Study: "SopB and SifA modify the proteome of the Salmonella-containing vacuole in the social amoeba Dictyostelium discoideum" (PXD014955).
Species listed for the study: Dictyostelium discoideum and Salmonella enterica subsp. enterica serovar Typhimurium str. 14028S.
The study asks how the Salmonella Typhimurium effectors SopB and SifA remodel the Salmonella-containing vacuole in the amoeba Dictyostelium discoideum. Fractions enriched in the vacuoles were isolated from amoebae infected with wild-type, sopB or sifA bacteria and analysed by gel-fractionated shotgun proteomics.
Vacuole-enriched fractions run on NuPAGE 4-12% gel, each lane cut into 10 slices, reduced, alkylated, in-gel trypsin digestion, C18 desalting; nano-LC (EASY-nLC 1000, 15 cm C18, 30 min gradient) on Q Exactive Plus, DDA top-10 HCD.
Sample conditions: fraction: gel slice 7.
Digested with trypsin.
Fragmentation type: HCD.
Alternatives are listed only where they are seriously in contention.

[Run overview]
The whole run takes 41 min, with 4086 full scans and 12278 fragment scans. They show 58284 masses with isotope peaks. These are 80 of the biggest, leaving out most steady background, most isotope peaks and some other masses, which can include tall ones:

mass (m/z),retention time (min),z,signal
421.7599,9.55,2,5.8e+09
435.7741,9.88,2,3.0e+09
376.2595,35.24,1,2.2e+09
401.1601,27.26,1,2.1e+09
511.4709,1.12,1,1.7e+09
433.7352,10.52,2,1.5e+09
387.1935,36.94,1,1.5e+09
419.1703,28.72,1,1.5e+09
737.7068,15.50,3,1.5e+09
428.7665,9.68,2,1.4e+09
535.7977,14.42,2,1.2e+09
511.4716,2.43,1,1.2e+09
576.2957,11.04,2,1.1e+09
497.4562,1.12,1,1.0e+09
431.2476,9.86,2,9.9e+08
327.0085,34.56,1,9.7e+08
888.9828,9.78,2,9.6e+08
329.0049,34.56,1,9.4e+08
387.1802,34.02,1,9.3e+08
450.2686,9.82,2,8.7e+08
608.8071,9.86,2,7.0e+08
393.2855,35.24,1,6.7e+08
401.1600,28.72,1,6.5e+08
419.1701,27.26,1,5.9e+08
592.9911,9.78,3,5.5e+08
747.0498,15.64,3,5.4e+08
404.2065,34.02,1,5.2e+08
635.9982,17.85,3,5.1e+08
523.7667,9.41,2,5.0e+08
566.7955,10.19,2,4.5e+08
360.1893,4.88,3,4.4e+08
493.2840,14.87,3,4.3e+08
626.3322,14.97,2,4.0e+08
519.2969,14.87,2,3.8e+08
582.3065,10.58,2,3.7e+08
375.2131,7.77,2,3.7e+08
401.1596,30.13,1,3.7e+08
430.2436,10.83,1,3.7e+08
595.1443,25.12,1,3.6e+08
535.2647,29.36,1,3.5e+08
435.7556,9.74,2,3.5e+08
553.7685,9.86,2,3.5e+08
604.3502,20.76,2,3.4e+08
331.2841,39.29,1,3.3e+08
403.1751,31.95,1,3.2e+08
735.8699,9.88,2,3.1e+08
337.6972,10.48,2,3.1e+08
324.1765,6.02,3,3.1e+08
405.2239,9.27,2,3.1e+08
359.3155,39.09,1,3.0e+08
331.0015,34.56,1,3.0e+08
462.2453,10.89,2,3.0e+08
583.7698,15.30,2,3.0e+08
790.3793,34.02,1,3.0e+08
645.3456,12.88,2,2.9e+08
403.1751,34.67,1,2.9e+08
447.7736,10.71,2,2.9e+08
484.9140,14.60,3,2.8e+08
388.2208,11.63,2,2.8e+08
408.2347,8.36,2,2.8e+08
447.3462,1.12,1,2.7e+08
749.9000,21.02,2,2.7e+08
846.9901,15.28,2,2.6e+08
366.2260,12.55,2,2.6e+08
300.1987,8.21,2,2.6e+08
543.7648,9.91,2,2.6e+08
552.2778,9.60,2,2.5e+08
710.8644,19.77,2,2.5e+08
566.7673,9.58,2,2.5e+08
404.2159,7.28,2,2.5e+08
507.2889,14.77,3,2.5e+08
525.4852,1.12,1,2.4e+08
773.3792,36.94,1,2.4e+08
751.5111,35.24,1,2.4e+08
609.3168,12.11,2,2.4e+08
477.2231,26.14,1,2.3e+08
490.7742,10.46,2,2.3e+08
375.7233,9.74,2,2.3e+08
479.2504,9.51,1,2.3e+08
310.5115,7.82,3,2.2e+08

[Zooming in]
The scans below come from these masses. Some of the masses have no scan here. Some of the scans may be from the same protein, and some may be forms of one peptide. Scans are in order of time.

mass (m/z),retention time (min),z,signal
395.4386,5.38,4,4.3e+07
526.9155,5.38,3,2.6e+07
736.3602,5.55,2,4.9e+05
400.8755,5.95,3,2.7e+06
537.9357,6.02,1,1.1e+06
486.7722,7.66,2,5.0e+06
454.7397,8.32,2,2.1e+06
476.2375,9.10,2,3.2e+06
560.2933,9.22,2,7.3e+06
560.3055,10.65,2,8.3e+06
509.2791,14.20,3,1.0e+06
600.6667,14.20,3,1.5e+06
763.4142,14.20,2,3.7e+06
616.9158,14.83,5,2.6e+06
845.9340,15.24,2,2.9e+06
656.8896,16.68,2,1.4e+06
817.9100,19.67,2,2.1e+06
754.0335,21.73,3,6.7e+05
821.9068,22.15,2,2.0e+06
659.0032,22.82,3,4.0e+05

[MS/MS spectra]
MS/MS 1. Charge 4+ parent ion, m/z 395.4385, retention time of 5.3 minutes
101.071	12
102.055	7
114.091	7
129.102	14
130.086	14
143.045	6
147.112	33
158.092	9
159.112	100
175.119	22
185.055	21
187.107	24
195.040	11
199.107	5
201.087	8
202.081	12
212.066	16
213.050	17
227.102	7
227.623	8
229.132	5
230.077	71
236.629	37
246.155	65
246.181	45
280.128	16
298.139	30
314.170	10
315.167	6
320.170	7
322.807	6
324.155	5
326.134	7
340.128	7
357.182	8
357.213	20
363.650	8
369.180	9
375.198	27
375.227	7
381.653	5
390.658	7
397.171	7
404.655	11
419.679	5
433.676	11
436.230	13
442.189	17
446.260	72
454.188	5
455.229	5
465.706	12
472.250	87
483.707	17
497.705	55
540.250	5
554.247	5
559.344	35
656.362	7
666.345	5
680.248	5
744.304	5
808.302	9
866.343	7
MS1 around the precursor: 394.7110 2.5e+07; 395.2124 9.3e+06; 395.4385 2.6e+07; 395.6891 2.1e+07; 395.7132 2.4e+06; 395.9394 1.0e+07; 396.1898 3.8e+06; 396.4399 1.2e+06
Top hit: SVEM[+15.9949]HHEQLPEAR
Estimated confidence: 99%
Protein: Elongation factor 1-alpha (eef1a1, P0CT31)
Identified fragments: a(2) (159.112), y(4) (472.250), y(2) (246.155), b(8)++ (497.705), y(4)++ (236.629), b(3)-H2O (298.139), y(3) (375.198), b(2) (187.107), y(1) (175.119), Imm-Q (101.071), b(7)++ (433.676), y(1)-NH3 (158.092), int. EA (201.087), y(4)-H2O++ (227.623), int. PE (227.102), b(7) (866.343), Imm-E (102.055), int. PE-CO (199.107), b(9)++ (554.247)

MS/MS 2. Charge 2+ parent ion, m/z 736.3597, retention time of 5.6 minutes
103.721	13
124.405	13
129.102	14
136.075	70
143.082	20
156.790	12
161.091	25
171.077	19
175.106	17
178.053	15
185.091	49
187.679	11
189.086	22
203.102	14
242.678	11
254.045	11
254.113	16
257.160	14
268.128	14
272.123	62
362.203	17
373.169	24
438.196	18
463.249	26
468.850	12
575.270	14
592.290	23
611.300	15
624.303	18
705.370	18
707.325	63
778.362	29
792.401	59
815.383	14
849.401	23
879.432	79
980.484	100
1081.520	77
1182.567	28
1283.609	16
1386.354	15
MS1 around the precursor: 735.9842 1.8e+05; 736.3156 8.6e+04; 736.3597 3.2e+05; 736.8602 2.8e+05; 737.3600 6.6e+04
Top hit: STTTTTSSIETSQK
Estimated confidence: 99%
Protein: Uncharacterized protein (DDB_G0290371, Q54G71)
Identified fragments: y(9) (980.484), y(8) (879.432), y(10) (1081.520), b(3)-H2O (272.123), y(7) (792.401), int. TT-H2O (185.091), y(11) (1182.567), y(4) (463.249), a(2) (161.091), b(4)-H2O (373.169), y(5) (592.290), b(2) (189.086), b(2)-H2O (171.077), y(6) (705.370), int. TT-CO (175.106), y(3) (362.203), y(12) (1283.609), y(2)-H2O (257.160), y(1)-H2O (129.102), int. TT (203.102), b(6)-H2O (575.270)

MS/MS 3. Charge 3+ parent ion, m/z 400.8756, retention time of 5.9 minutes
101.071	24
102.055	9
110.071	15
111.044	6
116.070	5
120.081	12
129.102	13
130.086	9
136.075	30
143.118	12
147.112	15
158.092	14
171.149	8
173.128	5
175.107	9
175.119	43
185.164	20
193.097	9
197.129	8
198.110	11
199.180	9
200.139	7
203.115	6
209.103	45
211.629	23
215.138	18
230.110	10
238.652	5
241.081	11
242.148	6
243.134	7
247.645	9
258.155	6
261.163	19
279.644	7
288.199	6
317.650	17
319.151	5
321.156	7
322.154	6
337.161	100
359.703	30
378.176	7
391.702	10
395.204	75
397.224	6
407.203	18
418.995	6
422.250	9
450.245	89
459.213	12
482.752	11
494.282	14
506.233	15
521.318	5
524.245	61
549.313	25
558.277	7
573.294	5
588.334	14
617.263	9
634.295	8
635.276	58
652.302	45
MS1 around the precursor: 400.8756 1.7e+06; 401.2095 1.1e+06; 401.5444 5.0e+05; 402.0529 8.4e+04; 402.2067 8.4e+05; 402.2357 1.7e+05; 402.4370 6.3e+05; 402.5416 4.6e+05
Top hit: AHQLVQEGYR
Estimated confidence: 98%
Protein: Serine/threonine-protein phosphatase 6 catalytic subunit (ppp6c, Q9U9A3)
Identified fragments: b(3) (337.161), b(4) (450.245), y(3) (395.204), y(4) (524.245), y(5)-NH3 (635.276), b(2) (209.103), y(5) (652.302), y(1) (175.119), Imm-Y (136.075), b(5) (549.313), Imm-Q (101.071), y(5)-H2O++ (317.650), y(4)-H2O (506.233), Imm-H (110.071), y(1)-NH3 (158.092), a(4) (422.250), Imm-E (102.055), y(5)-H2O (634.295), y(3)-NH3 (378.176), y(2)-NH3 (321.156), int. QL (242.148), a(5) (521.318), b(3)-H2O (319.151)

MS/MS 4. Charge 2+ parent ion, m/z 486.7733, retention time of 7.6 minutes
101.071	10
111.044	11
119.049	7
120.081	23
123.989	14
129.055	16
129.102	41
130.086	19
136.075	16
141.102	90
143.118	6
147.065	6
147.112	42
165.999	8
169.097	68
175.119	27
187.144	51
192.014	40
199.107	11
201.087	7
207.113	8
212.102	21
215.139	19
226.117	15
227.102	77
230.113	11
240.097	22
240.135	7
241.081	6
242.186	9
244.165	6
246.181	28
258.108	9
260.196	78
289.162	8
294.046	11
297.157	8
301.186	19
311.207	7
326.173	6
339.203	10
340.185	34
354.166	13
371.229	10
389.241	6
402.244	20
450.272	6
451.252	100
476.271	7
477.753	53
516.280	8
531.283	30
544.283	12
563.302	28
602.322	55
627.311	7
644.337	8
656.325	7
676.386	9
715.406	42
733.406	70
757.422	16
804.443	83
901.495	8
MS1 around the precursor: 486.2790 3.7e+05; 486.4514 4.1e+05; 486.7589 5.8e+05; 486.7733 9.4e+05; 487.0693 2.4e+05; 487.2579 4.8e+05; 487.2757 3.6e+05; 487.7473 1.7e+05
Top hit: APAGLSTEVK
Estimated confidence: 99%
Protein: Elongation factor 1-alpha (eef1a1, P0CT31)
Identified fragments: y(9)++ (451.252), a(2) (141.102), y(8) (804.443), y(7) (733.406), b(2) (169.097), y(1) (147.112), y(1)-H2O (129.102), y(5) (563.302), y(2) (246.181), y(1)-NH3 (130.086), int. PAG (226.117), int. PAGL (339.203), y(6) (676.386), y(9) (901.495), b(4) (297.157), y(4) (476.271), b(3) (240.135)

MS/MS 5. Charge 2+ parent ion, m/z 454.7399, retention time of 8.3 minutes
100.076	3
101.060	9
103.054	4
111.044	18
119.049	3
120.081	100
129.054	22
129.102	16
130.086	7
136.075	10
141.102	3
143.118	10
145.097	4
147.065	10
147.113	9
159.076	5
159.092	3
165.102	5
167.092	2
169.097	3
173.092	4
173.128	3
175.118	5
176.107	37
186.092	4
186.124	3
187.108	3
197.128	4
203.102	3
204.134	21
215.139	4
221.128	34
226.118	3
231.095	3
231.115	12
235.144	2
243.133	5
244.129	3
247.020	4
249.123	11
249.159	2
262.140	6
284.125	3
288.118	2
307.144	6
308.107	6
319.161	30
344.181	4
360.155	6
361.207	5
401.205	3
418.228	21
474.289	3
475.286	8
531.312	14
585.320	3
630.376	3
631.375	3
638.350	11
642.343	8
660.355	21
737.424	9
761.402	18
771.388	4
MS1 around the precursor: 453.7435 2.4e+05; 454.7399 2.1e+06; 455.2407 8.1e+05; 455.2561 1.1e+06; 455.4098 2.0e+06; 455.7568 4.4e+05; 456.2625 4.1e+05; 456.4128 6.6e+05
Top hit: FTEIVD[+57.0215]K
Estimated confidence: 60%
Protein: Elongation factor 1-alpha (eef1a1, P0CT31), if the peptide is right
Identified fragments: Imm-F (120.081), a(2) (221.128), y(2) (319.161), y(3) (418.228), y(5) (660.355), y(6) (761.402), y(1)-H2O (129.102), y(4) (531.312), b(2)-H2O (231.115), b(2) (249.123), y(1) (147.113), y(5)-H2O (642.343), y(1)-NH3 (130.086), b(3)-H2O (360.155), int. EI (243.133), int. TEI (344.181), int. EI-CO (215.139), int. TE (231.095), int. TE-CO (203.102), y(3)-NH3 (401.205)

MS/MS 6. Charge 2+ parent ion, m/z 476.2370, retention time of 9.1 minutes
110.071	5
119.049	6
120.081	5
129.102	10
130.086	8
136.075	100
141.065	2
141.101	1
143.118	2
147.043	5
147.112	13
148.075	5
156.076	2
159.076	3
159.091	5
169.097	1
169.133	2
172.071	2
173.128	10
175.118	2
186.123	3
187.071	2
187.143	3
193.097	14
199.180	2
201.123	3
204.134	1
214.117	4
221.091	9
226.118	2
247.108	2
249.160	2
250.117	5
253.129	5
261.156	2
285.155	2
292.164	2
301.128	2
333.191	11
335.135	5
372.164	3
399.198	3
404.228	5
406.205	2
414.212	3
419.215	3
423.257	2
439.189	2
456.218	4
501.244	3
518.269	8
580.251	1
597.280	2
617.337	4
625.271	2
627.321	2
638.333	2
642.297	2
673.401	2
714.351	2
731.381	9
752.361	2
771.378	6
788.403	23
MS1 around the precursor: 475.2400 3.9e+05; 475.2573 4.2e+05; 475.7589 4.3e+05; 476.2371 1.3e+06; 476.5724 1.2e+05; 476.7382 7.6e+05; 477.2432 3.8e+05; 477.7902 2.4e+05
Top hit: YGNVNAWK
Estimated confidence: 99%
Protein: Serine/threonine-protein phosphatase 6 catalytic subunit (ppp6c, Q9U9A3)
Identified fragments: Imm-Y (136.075), y(7) (788.403), a(2) (193.097), y(1) (147.112), y(2) (333.191), y(1)-H2O (129.102), y(6) (731.381), b(2) (221.091), y(4) (518.269), y(1)-NH3 (130.086), y(7)-NH3 (771.378), Imm-W (159.091), y(3) (404.228), b(3) (335.135), y(5) (617.337), int. NV (214.117), int. NV-CO (186.123), int. NVNA (399.198), int. NAW (372.164), y(4)-NH3 (501.244), y(6)-NH3 (714.351), int. VNA (285.155), int. GN (172.071)

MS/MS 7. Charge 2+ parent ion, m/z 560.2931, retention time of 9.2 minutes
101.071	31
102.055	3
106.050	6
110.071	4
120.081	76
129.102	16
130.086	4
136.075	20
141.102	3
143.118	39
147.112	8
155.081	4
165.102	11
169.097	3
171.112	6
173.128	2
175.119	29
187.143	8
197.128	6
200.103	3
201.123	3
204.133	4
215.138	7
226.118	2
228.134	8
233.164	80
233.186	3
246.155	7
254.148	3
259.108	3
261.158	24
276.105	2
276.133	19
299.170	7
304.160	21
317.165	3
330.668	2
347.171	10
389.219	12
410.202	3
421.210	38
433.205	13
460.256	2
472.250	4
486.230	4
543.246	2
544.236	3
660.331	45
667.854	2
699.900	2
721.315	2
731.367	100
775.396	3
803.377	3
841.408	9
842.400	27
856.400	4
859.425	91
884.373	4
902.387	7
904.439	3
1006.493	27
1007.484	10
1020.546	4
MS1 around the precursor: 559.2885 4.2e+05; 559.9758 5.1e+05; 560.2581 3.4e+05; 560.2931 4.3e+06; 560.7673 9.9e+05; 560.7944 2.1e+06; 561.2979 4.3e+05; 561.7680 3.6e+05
Top hit: IFQAVQEER
Estimated confidence: 99%
Protein: Serine/threonine-protein phosphatase 6 catalytic subunit (ppp6c, Q9U9A3)
Identified fragments: y(6) (731.367), y(7) (859.425), a(2) (233.164), Imm-F (120.081), y(5) (660.331), int. AV-CO (143.118), y(7)-H2O++ (421.210), Imm-Q (101.071), y(1) (175.119), y(8) (1006.493), y(7)-NH3 (842.400), b(2) (261.158), y(2) (304.160), int. FQ (276.133), y(3) (433.205), b(3) (389.219), int. FQA (347.171), y(7)-H2O (841.408), int. VQ (228.134), int. QAV (299.170), int. AV (171.112), y(4)-NH3 (544.236), Imm-E (102.055), int. QA (200.103), b(4) (460.256), y(4)-H2O (543.246), y(5)++ (330.668)

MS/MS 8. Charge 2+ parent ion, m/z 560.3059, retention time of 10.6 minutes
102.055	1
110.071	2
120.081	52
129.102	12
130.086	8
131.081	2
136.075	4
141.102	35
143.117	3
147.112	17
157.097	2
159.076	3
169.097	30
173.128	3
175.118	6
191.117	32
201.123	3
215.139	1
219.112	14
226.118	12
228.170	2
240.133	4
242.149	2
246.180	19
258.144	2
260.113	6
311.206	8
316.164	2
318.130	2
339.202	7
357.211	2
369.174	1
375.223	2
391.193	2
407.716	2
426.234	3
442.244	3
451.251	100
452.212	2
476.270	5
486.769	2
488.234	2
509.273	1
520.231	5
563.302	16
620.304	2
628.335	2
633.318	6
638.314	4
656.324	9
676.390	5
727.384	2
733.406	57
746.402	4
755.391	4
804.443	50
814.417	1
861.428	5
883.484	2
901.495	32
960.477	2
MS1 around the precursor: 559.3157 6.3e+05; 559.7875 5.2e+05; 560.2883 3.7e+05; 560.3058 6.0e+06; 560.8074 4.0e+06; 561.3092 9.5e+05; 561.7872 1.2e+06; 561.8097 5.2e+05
Against scan 4, the neutral mass is about 147.07 Da heavier. The peaks in common include that scan's y(2), y(4), y(5), y(6), y(7), y(8), y(9) and y(9)++. Moved by the same mass: that scan's b(2) to 316.164 (b(3) here).
Top hit: FAPAGLSTEVK
Estimated confidence: 99%
Protein: Elongation factor 1-alpha (eef1a1, P0CT31)
Identified fragments: y(9)++ (451.251), y(7) (733.406), Imm-F (120.081), y(8) (804.443), int. AP-CO (141.102), a(2) (191.117), y(9) (901.495), int. AP (169.097), y(2) (246.180), y(1) (147.112), y(5) (563.302), b(2) (219.112), int. PAG (226.118), y(1)-H2O (129.102), y(1)-NH3 (130.086), int. PAGL (339.202), y(4) (476.270), y(6) (676.390), int. APA (240.133), int. LS (201.123), int. PAGLS (426.234), int. LS-CO (173.128), y(9)-H2O++ (442.244), y(9)-H2O (883.484), y(3) (375.223), b(3) (316.164), int. STE (318.130), y(3)-H2O (357.211), int. AGL (242.149), y(10)++ (486.769), y(2)-H2O (228.170), int. GLS (258.144), Imm-E (102.055)

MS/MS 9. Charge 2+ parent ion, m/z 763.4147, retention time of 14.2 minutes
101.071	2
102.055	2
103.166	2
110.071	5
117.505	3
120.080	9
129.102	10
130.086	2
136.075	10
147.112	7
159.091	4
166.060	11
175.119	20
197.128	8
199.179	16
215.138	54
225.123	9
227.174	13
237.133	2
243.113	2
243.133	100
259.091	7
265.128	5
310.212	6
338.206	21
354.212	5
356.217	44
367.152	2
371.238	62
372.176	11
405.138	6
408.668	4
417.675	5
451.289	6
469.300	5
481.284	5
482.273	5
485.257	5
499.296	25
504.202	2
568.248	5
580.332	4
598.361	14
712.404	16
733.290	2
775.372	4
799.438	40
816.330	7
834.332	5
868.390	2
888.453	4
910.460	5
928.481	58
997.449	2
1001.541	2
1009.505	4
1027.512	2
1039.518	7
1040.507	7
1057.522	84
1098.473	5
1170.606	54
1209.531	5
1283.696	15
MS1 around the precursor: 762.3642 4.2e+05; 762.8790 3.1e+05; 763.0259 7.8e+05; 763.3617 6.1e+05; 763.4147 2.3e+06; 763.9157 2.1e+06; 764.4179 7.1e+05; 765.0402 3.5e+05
Top hit: ELLLEESNVQPVR
Estimated confidence: 99%
Protein: Serine/threonine-protein phosphatase 6 catalytic subunit (ppp6c, Q9U9A3)
Identified fragments: b(2) (243.133), y(9) (1057.522), y(3) (371.238), y(8) (928.481), y(10) (1170.606), a(2) (215.138), b(3) (356.217), y(7) (799.438), y(4) (499.296), b(3)-H2O (338.206), y(1) (175.119), int. LL-CO (199.179), y(6) (712.404), y(11) (1283.696), y(5) (598.361), int. LL (227.174), int. LEE (372.176), b(2)-H2O (225.123), int. PV (197.128), y(9)-H2O (1039.518), int. EE (259.091), b(4)-H2O (451.289), int. LLEE (485.257), y(4)-H2O (481.284), b(4) (469.300), y(4)-NH3 (482.273), y(3)-NH3 (354.212), b(5)-H2O (580.332), a(1) (102.055), Imm-Q (101.071)

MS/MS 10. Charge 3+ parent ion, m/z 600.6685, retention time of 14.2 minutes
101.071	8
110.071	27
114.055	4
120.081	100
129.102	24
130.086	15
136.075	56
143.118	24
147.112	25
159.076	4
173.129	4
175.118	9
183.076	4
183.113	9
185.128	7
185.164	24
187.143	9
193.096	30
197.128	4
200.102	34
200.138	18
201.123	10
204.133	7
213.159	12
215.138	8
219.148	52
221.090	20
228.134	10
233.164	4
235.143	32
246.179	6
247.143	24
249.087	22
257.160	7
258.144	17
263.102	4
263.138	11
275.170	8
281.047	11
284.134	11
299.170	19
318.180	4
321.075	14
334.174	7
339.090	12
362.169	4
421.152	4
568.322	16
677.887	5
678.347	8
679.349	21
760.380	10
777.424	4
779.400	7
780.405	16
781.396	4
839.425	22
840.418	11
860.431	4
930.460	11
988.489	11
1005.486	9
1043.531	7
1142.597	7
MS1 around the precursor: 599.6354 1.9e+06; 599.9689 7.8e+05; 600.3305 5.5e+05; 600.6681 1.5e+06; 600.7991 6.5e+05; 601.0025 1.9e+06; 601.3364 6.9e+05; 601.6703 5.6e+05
Top hit: FVAQVIVLNHPGQIHAG
Estimated confidence: 95%
Protein: Elongation factor 1-alpha (eef1a1, P0CT31)
Identified fragments: Imm-F (120.081), a(2) (219.148), Imm-H (110.071), b(2) (247.143), y(7) (679.349), int. VAQ (299.170), y(9) (930.460), y(5)++ (263.138), y(3) (284.134), Imm-Q (101.071), y(11) (1142.597), y(10) (1043.531), y(13)++ (677.887), y(15)++ (777.424), b(3) (318.180)

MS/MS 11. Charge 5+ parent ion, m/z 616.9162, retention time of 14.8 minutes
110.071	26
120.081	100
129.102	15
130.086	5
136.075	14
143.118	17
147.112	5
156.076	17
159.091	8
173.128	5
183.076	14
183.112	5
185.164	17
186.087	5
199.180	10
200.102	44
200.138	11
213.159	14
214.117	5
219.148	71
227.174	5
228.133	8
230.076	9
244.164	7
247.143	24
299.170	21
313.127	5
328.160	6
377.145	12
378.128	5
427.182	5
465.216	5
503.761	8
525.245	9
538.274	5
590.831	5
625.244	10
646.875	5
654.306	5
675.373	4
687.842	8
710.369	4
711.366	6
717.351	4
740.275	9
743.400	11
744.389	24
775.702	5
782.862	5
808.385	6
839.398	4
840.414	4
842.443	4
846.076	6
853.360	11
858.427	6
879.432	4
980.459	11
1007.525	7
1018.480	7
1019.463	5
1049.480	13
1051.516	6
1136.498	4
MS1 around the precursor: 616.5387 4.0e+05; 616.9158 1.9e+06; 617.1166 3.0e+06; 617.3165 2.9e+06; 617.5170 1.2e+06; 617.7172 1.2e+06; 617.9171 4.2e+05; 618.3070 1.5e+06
Top hit: FVAQVIVLNHPGQIHAGYSPVLDC[+57.0215]HTAH
Estimated confidence: 99%
Protein: Elongation factor 1-alpha (eef1a1, P0CT31)
Identified fragments: Imm-F (120.081), a(2) (219.148), int. AQ (200.102), Imm-H (110.071), b(2) (247.143), int. VAQ (299.170), int. VI-CO (185.164), y(1) (156.076), int. VI (213.159), Imm-Y (136.075), y(9) (1049.480), y(18)++ (980.459), y(7) (853.360), int. QV-CO (200.138), b(21)+++ (743.400), y(5) (625.244), y(6) (740.275), y(9)++ (525.245), int. QV (228.133), b(19)-H2O++ (1007.525), y(3) (328.160), y(22)+++ (808.385), y(23)+++ (846.076), int. GQ (186.087), y(5)++ (313.127), y(4) (465.216), y(14)++ (782.862), y(7)++ (427.182), y(10) (1136.498), b(20)+++ (710.369), y(15)++ (839.398)

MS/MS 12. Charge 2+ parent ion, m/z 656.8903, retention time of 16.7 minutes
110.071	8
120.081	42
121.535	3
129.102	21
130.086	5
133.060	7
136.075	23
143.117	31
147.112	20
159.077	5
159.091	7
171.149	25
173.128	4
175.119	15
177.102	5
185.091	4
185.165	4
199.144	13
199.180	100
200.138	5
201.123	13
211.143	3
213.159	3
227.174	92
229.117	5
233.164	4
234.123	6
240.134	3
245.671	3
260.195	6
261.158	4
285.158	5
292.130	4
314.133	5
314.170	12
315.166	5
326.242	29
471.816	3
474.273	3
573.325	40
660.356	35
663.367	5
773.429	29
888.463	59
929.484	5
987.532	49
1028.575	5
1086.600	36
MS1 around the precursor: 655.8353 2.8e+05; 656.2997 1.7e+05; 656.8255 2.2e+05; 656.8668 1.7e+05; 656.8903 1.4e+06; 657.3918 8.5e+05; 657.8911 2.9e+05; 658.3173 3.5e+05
Top hit: LIVVDISPSELK
Estimated confidence: 99%
Protein: AB hydrolase-1 domain-containing protein (DDB_G0278415, Q54Y48)
Identified fragments: a(2) (199.180), b(2) (227.174), y(8) (888.463), y(9) (987.532), y(5) (573.325), y(10) (1086.600), y(6) (660.356), b(3) (326.242), int. VV-CO (171.149), y(1)-H2O (129.102), y(1) (147.112), int. VV (199.144), int. IS (201.123), int. VVD (314.170), y(2) (260.195), int. PSE (314.133), int. DI (229.117), y(1)-NH3 (130.086), int. SP (185.091), int. IS-CO (173.128), int. IV-CO (185.165), int. IV (213.159)

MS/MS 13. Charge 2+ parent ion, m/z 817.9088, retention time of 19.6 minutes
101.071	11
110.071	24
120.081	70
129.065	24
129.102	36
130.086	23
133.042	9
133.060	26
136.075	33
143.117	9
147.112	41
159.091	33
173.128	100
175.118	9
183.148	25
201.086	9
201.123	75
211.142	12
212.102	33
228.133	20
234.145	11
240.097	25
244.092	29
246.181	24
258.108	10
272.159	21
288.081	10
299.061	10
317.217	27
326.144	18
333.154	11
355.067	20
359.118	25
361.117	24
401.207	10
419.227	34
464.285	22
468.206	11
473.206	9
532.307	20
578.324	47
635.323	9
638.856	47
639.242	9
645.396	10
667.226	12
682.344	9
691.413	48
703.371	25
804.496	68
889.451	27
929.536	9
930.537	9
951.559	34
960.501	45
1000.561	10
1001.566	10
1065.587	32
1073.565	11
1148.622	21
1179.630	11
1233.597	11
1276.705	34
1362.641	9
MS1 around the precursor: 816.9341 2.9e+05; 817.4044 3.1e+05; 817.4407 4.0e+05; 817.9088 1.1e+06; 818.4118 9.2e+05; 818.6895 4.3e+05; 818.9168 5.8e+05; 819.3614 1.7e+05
Top hit: AGDDPNNFLINFAVK
Estimated confidence: 99%
Protein: Protein VASP homolog (vasp, Q5TJ65)
Identified fragments: Imm-F (120.081), y(7) (804.496), y(6) (691.413), y(11)++ (638.856), y(5) (578.324), y(1) (147.112), y(1)-H2O (129.102), y(8) (951.559), y(11) (1276.705), b(3) (244.092), y(3) (317.217), b(4) (359.118), b(2) (129.065), y(2) (246.181), y(1)-NH3 (130.086), y(4) (464.285), int. PNN (326.144), b(7)-NH3 (667.226), a(2) (101.071), int. NFA (333.154), int. GDD (288.081)

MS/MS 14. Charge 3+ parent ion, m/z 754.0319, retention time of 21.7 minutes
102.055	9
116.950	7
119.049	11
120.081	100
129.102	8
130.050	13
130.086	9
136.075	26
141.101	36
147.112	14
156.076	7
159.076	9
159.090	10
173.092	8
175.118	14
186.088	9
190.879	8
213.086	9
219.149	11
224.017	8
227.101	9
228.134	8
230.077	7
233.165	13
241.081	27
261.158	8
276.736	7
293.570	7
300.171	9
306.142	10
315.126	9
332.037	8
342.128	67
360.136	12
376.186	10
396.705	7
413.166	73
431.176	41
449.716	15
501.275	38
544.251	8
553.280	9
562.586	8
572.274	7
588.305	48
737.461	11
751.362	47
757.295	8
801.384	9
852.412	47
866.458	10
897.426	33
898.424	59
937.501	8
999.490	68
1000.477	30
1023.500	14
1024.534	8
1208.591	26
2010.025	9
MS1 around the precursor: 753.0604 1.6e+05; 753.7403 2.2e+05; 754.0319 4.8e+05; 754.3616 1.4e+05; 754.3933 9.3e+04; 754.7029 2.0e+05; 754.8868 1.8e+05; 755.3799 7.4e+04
Top hit: [+42.0106]-SETAIFNATGQVFTYSPQTR
Estimated confidence: 90%
Protein: Protein VASP homolog (vasp, Q5TJ65)
Identified fragments: Imm-F (120.081), b(4)-H2O (413.166), y(8) (999.490), b(3)-H2O (342.128), y(5) (588.305), y(7) (852.412), y(6) (751.362), b(4) (431.176), y(4) (501.275), b(2)-H2O (241.081), Imm-Y (136.075), y(10)-H2O (1208.591), y(1) (175.118), int. IF-CO (233.165), b(1) (130.050), b(3) (360.136), y(6)++ (376.186), a(1) (102.055), int. TG (159.076), int. NA (186.088), b(5) (544.251), int. QV (228.134), int. IF (261.158), int. TA (173.092)

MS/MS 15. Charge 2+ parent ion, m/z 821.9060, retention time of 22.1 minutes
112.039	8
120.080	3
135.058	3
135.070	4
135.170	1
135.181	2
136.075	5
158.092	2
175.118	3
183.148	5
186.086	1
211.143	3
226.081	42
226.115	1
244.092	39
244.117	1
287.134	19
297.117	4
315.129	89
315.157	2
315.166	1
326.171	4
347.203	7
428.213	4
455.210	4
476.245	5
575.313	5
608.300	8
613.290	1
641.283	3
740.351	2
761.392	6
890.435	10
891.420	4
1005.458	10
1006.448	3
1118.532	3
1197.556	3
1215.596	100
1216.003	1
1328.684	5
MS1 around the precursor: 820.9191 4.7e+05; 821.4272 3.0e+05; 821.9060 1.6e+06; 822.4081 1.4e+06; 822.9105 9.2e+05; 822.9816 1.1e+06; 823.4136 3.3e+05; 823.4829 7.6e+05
Top hit: [+42.0106]-SNALPLDEWVETAR
Estimated confidence: 99%
Protein: Serine/threonine-protein phosphatase 6 catalytic subunit (ppp6c, Q9U9A3)
Identified fragments: y(10) (1215.596), b(3) (315.129), b(2)-H2O (226.081), b(2) (244.092), a(3) (287.134), y(7) (890.435), y(8) (1005.458), y(10)++ (608.300), y(3) (347.203), y(6) (761.392), y(4) (476.245), int. LP-CO (183.148), y(5) (575.313), y(11) (1328.684), b(4) (428.213), int. PLD (326.171), int. PLDE (455.210), b(3)-H2O (297.117), int. LP (211.143), y(1) (175.118), y(1)-NH3 (158.092), int. NA (186.086)

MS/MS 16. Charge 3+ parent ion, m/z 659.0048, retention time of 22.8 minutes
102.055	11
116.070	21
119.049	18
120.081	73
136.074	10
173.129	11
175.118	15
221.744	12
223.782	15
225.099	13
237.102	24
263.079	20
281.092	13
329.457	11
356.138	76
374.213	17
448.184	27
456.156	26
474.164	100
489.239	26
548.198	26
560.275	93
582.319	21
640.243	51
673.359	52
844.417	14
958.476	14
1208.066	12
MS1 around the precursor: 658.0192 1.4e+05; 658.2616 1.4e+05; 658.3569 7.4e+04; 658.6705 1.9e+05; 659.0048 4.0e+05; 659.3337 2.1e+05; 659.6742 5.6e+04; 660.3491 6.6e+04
Top hit: no reliable match

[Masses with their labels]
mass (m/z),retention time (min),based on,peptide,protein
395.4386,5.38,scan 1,SVEM[+15.9949]HHEQLPEAR,eef1a1
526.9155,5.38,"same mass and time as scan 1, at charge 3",SVEM[+15.9949]HHEQLPEAR,eef1a1
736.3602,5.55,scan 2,STTTTTSSIETSQK,Uncharacterized protein (Q54G71)
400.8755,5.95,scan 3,AHQLVQEGYR,ppp6c
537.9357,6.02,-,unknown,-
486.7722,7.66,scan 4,APAGLSTEVK,eef1a1
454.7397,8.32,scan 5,FTEIVD[+57.0215]K (uncertain),"eef1a1, if the peptide is right"
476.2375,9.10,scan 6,YGNVNAWK,ppp6c
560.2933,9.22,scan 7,IFQAVQEER,ppp6c
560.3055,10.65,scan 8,FAPAGLSTEVK,eef1a1
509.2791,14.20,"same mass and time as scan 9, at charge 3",ELLLEESNVQPVR,ppp6c
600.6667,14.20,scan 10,FVAQVIVLNHPGQIHAG,eef1a1
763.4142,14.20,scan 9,ELLLEESNVQPVR,ppp6c
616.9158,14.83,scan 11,FVAQVIVLNHPGQIHAGYSPVLDC[+57.0215]HTAH,eef1a1
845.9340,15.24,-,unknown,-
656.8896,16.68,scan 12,LIVVDISPSELK,AB hydrolase-1 domain-containing protein (Q54Y48)
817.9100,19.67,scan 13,AGDDPNNFLINFAVK,vasp
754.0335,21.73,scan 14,[+42.0106]-SETAIFNATGQVFTYSPQTR,vasp
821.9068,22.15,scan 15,[+42.0106]-SNALPLDEWVETAR,ppp6c
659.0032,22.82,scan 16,unknown,-

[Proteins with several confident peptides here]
- Scans 1, 4, 8, 10 and 11: 5 peptides of Elongation factor 1-alpha (eef1a1, P0CT31). These scans cover residues 268-291 and 328-355 of its 453 residues. Scan 5 may belong here too.
- Scans 3, 6, 7, 9 and 15: 5 peptides of Serine/threonine-protein phosphatase 6 catalytic subunit (ppp6c, Q9U9A3). These scans cover residues 2-15, 34-46, 134-141, 237-246 and 285-293 of its 305 residues.
- Scans 13 and 14: 2 peptides of Protein VASP homolog (vasp, Q5TJ65). These scans cover residues 2-21 and 50-64 of its 380 residues.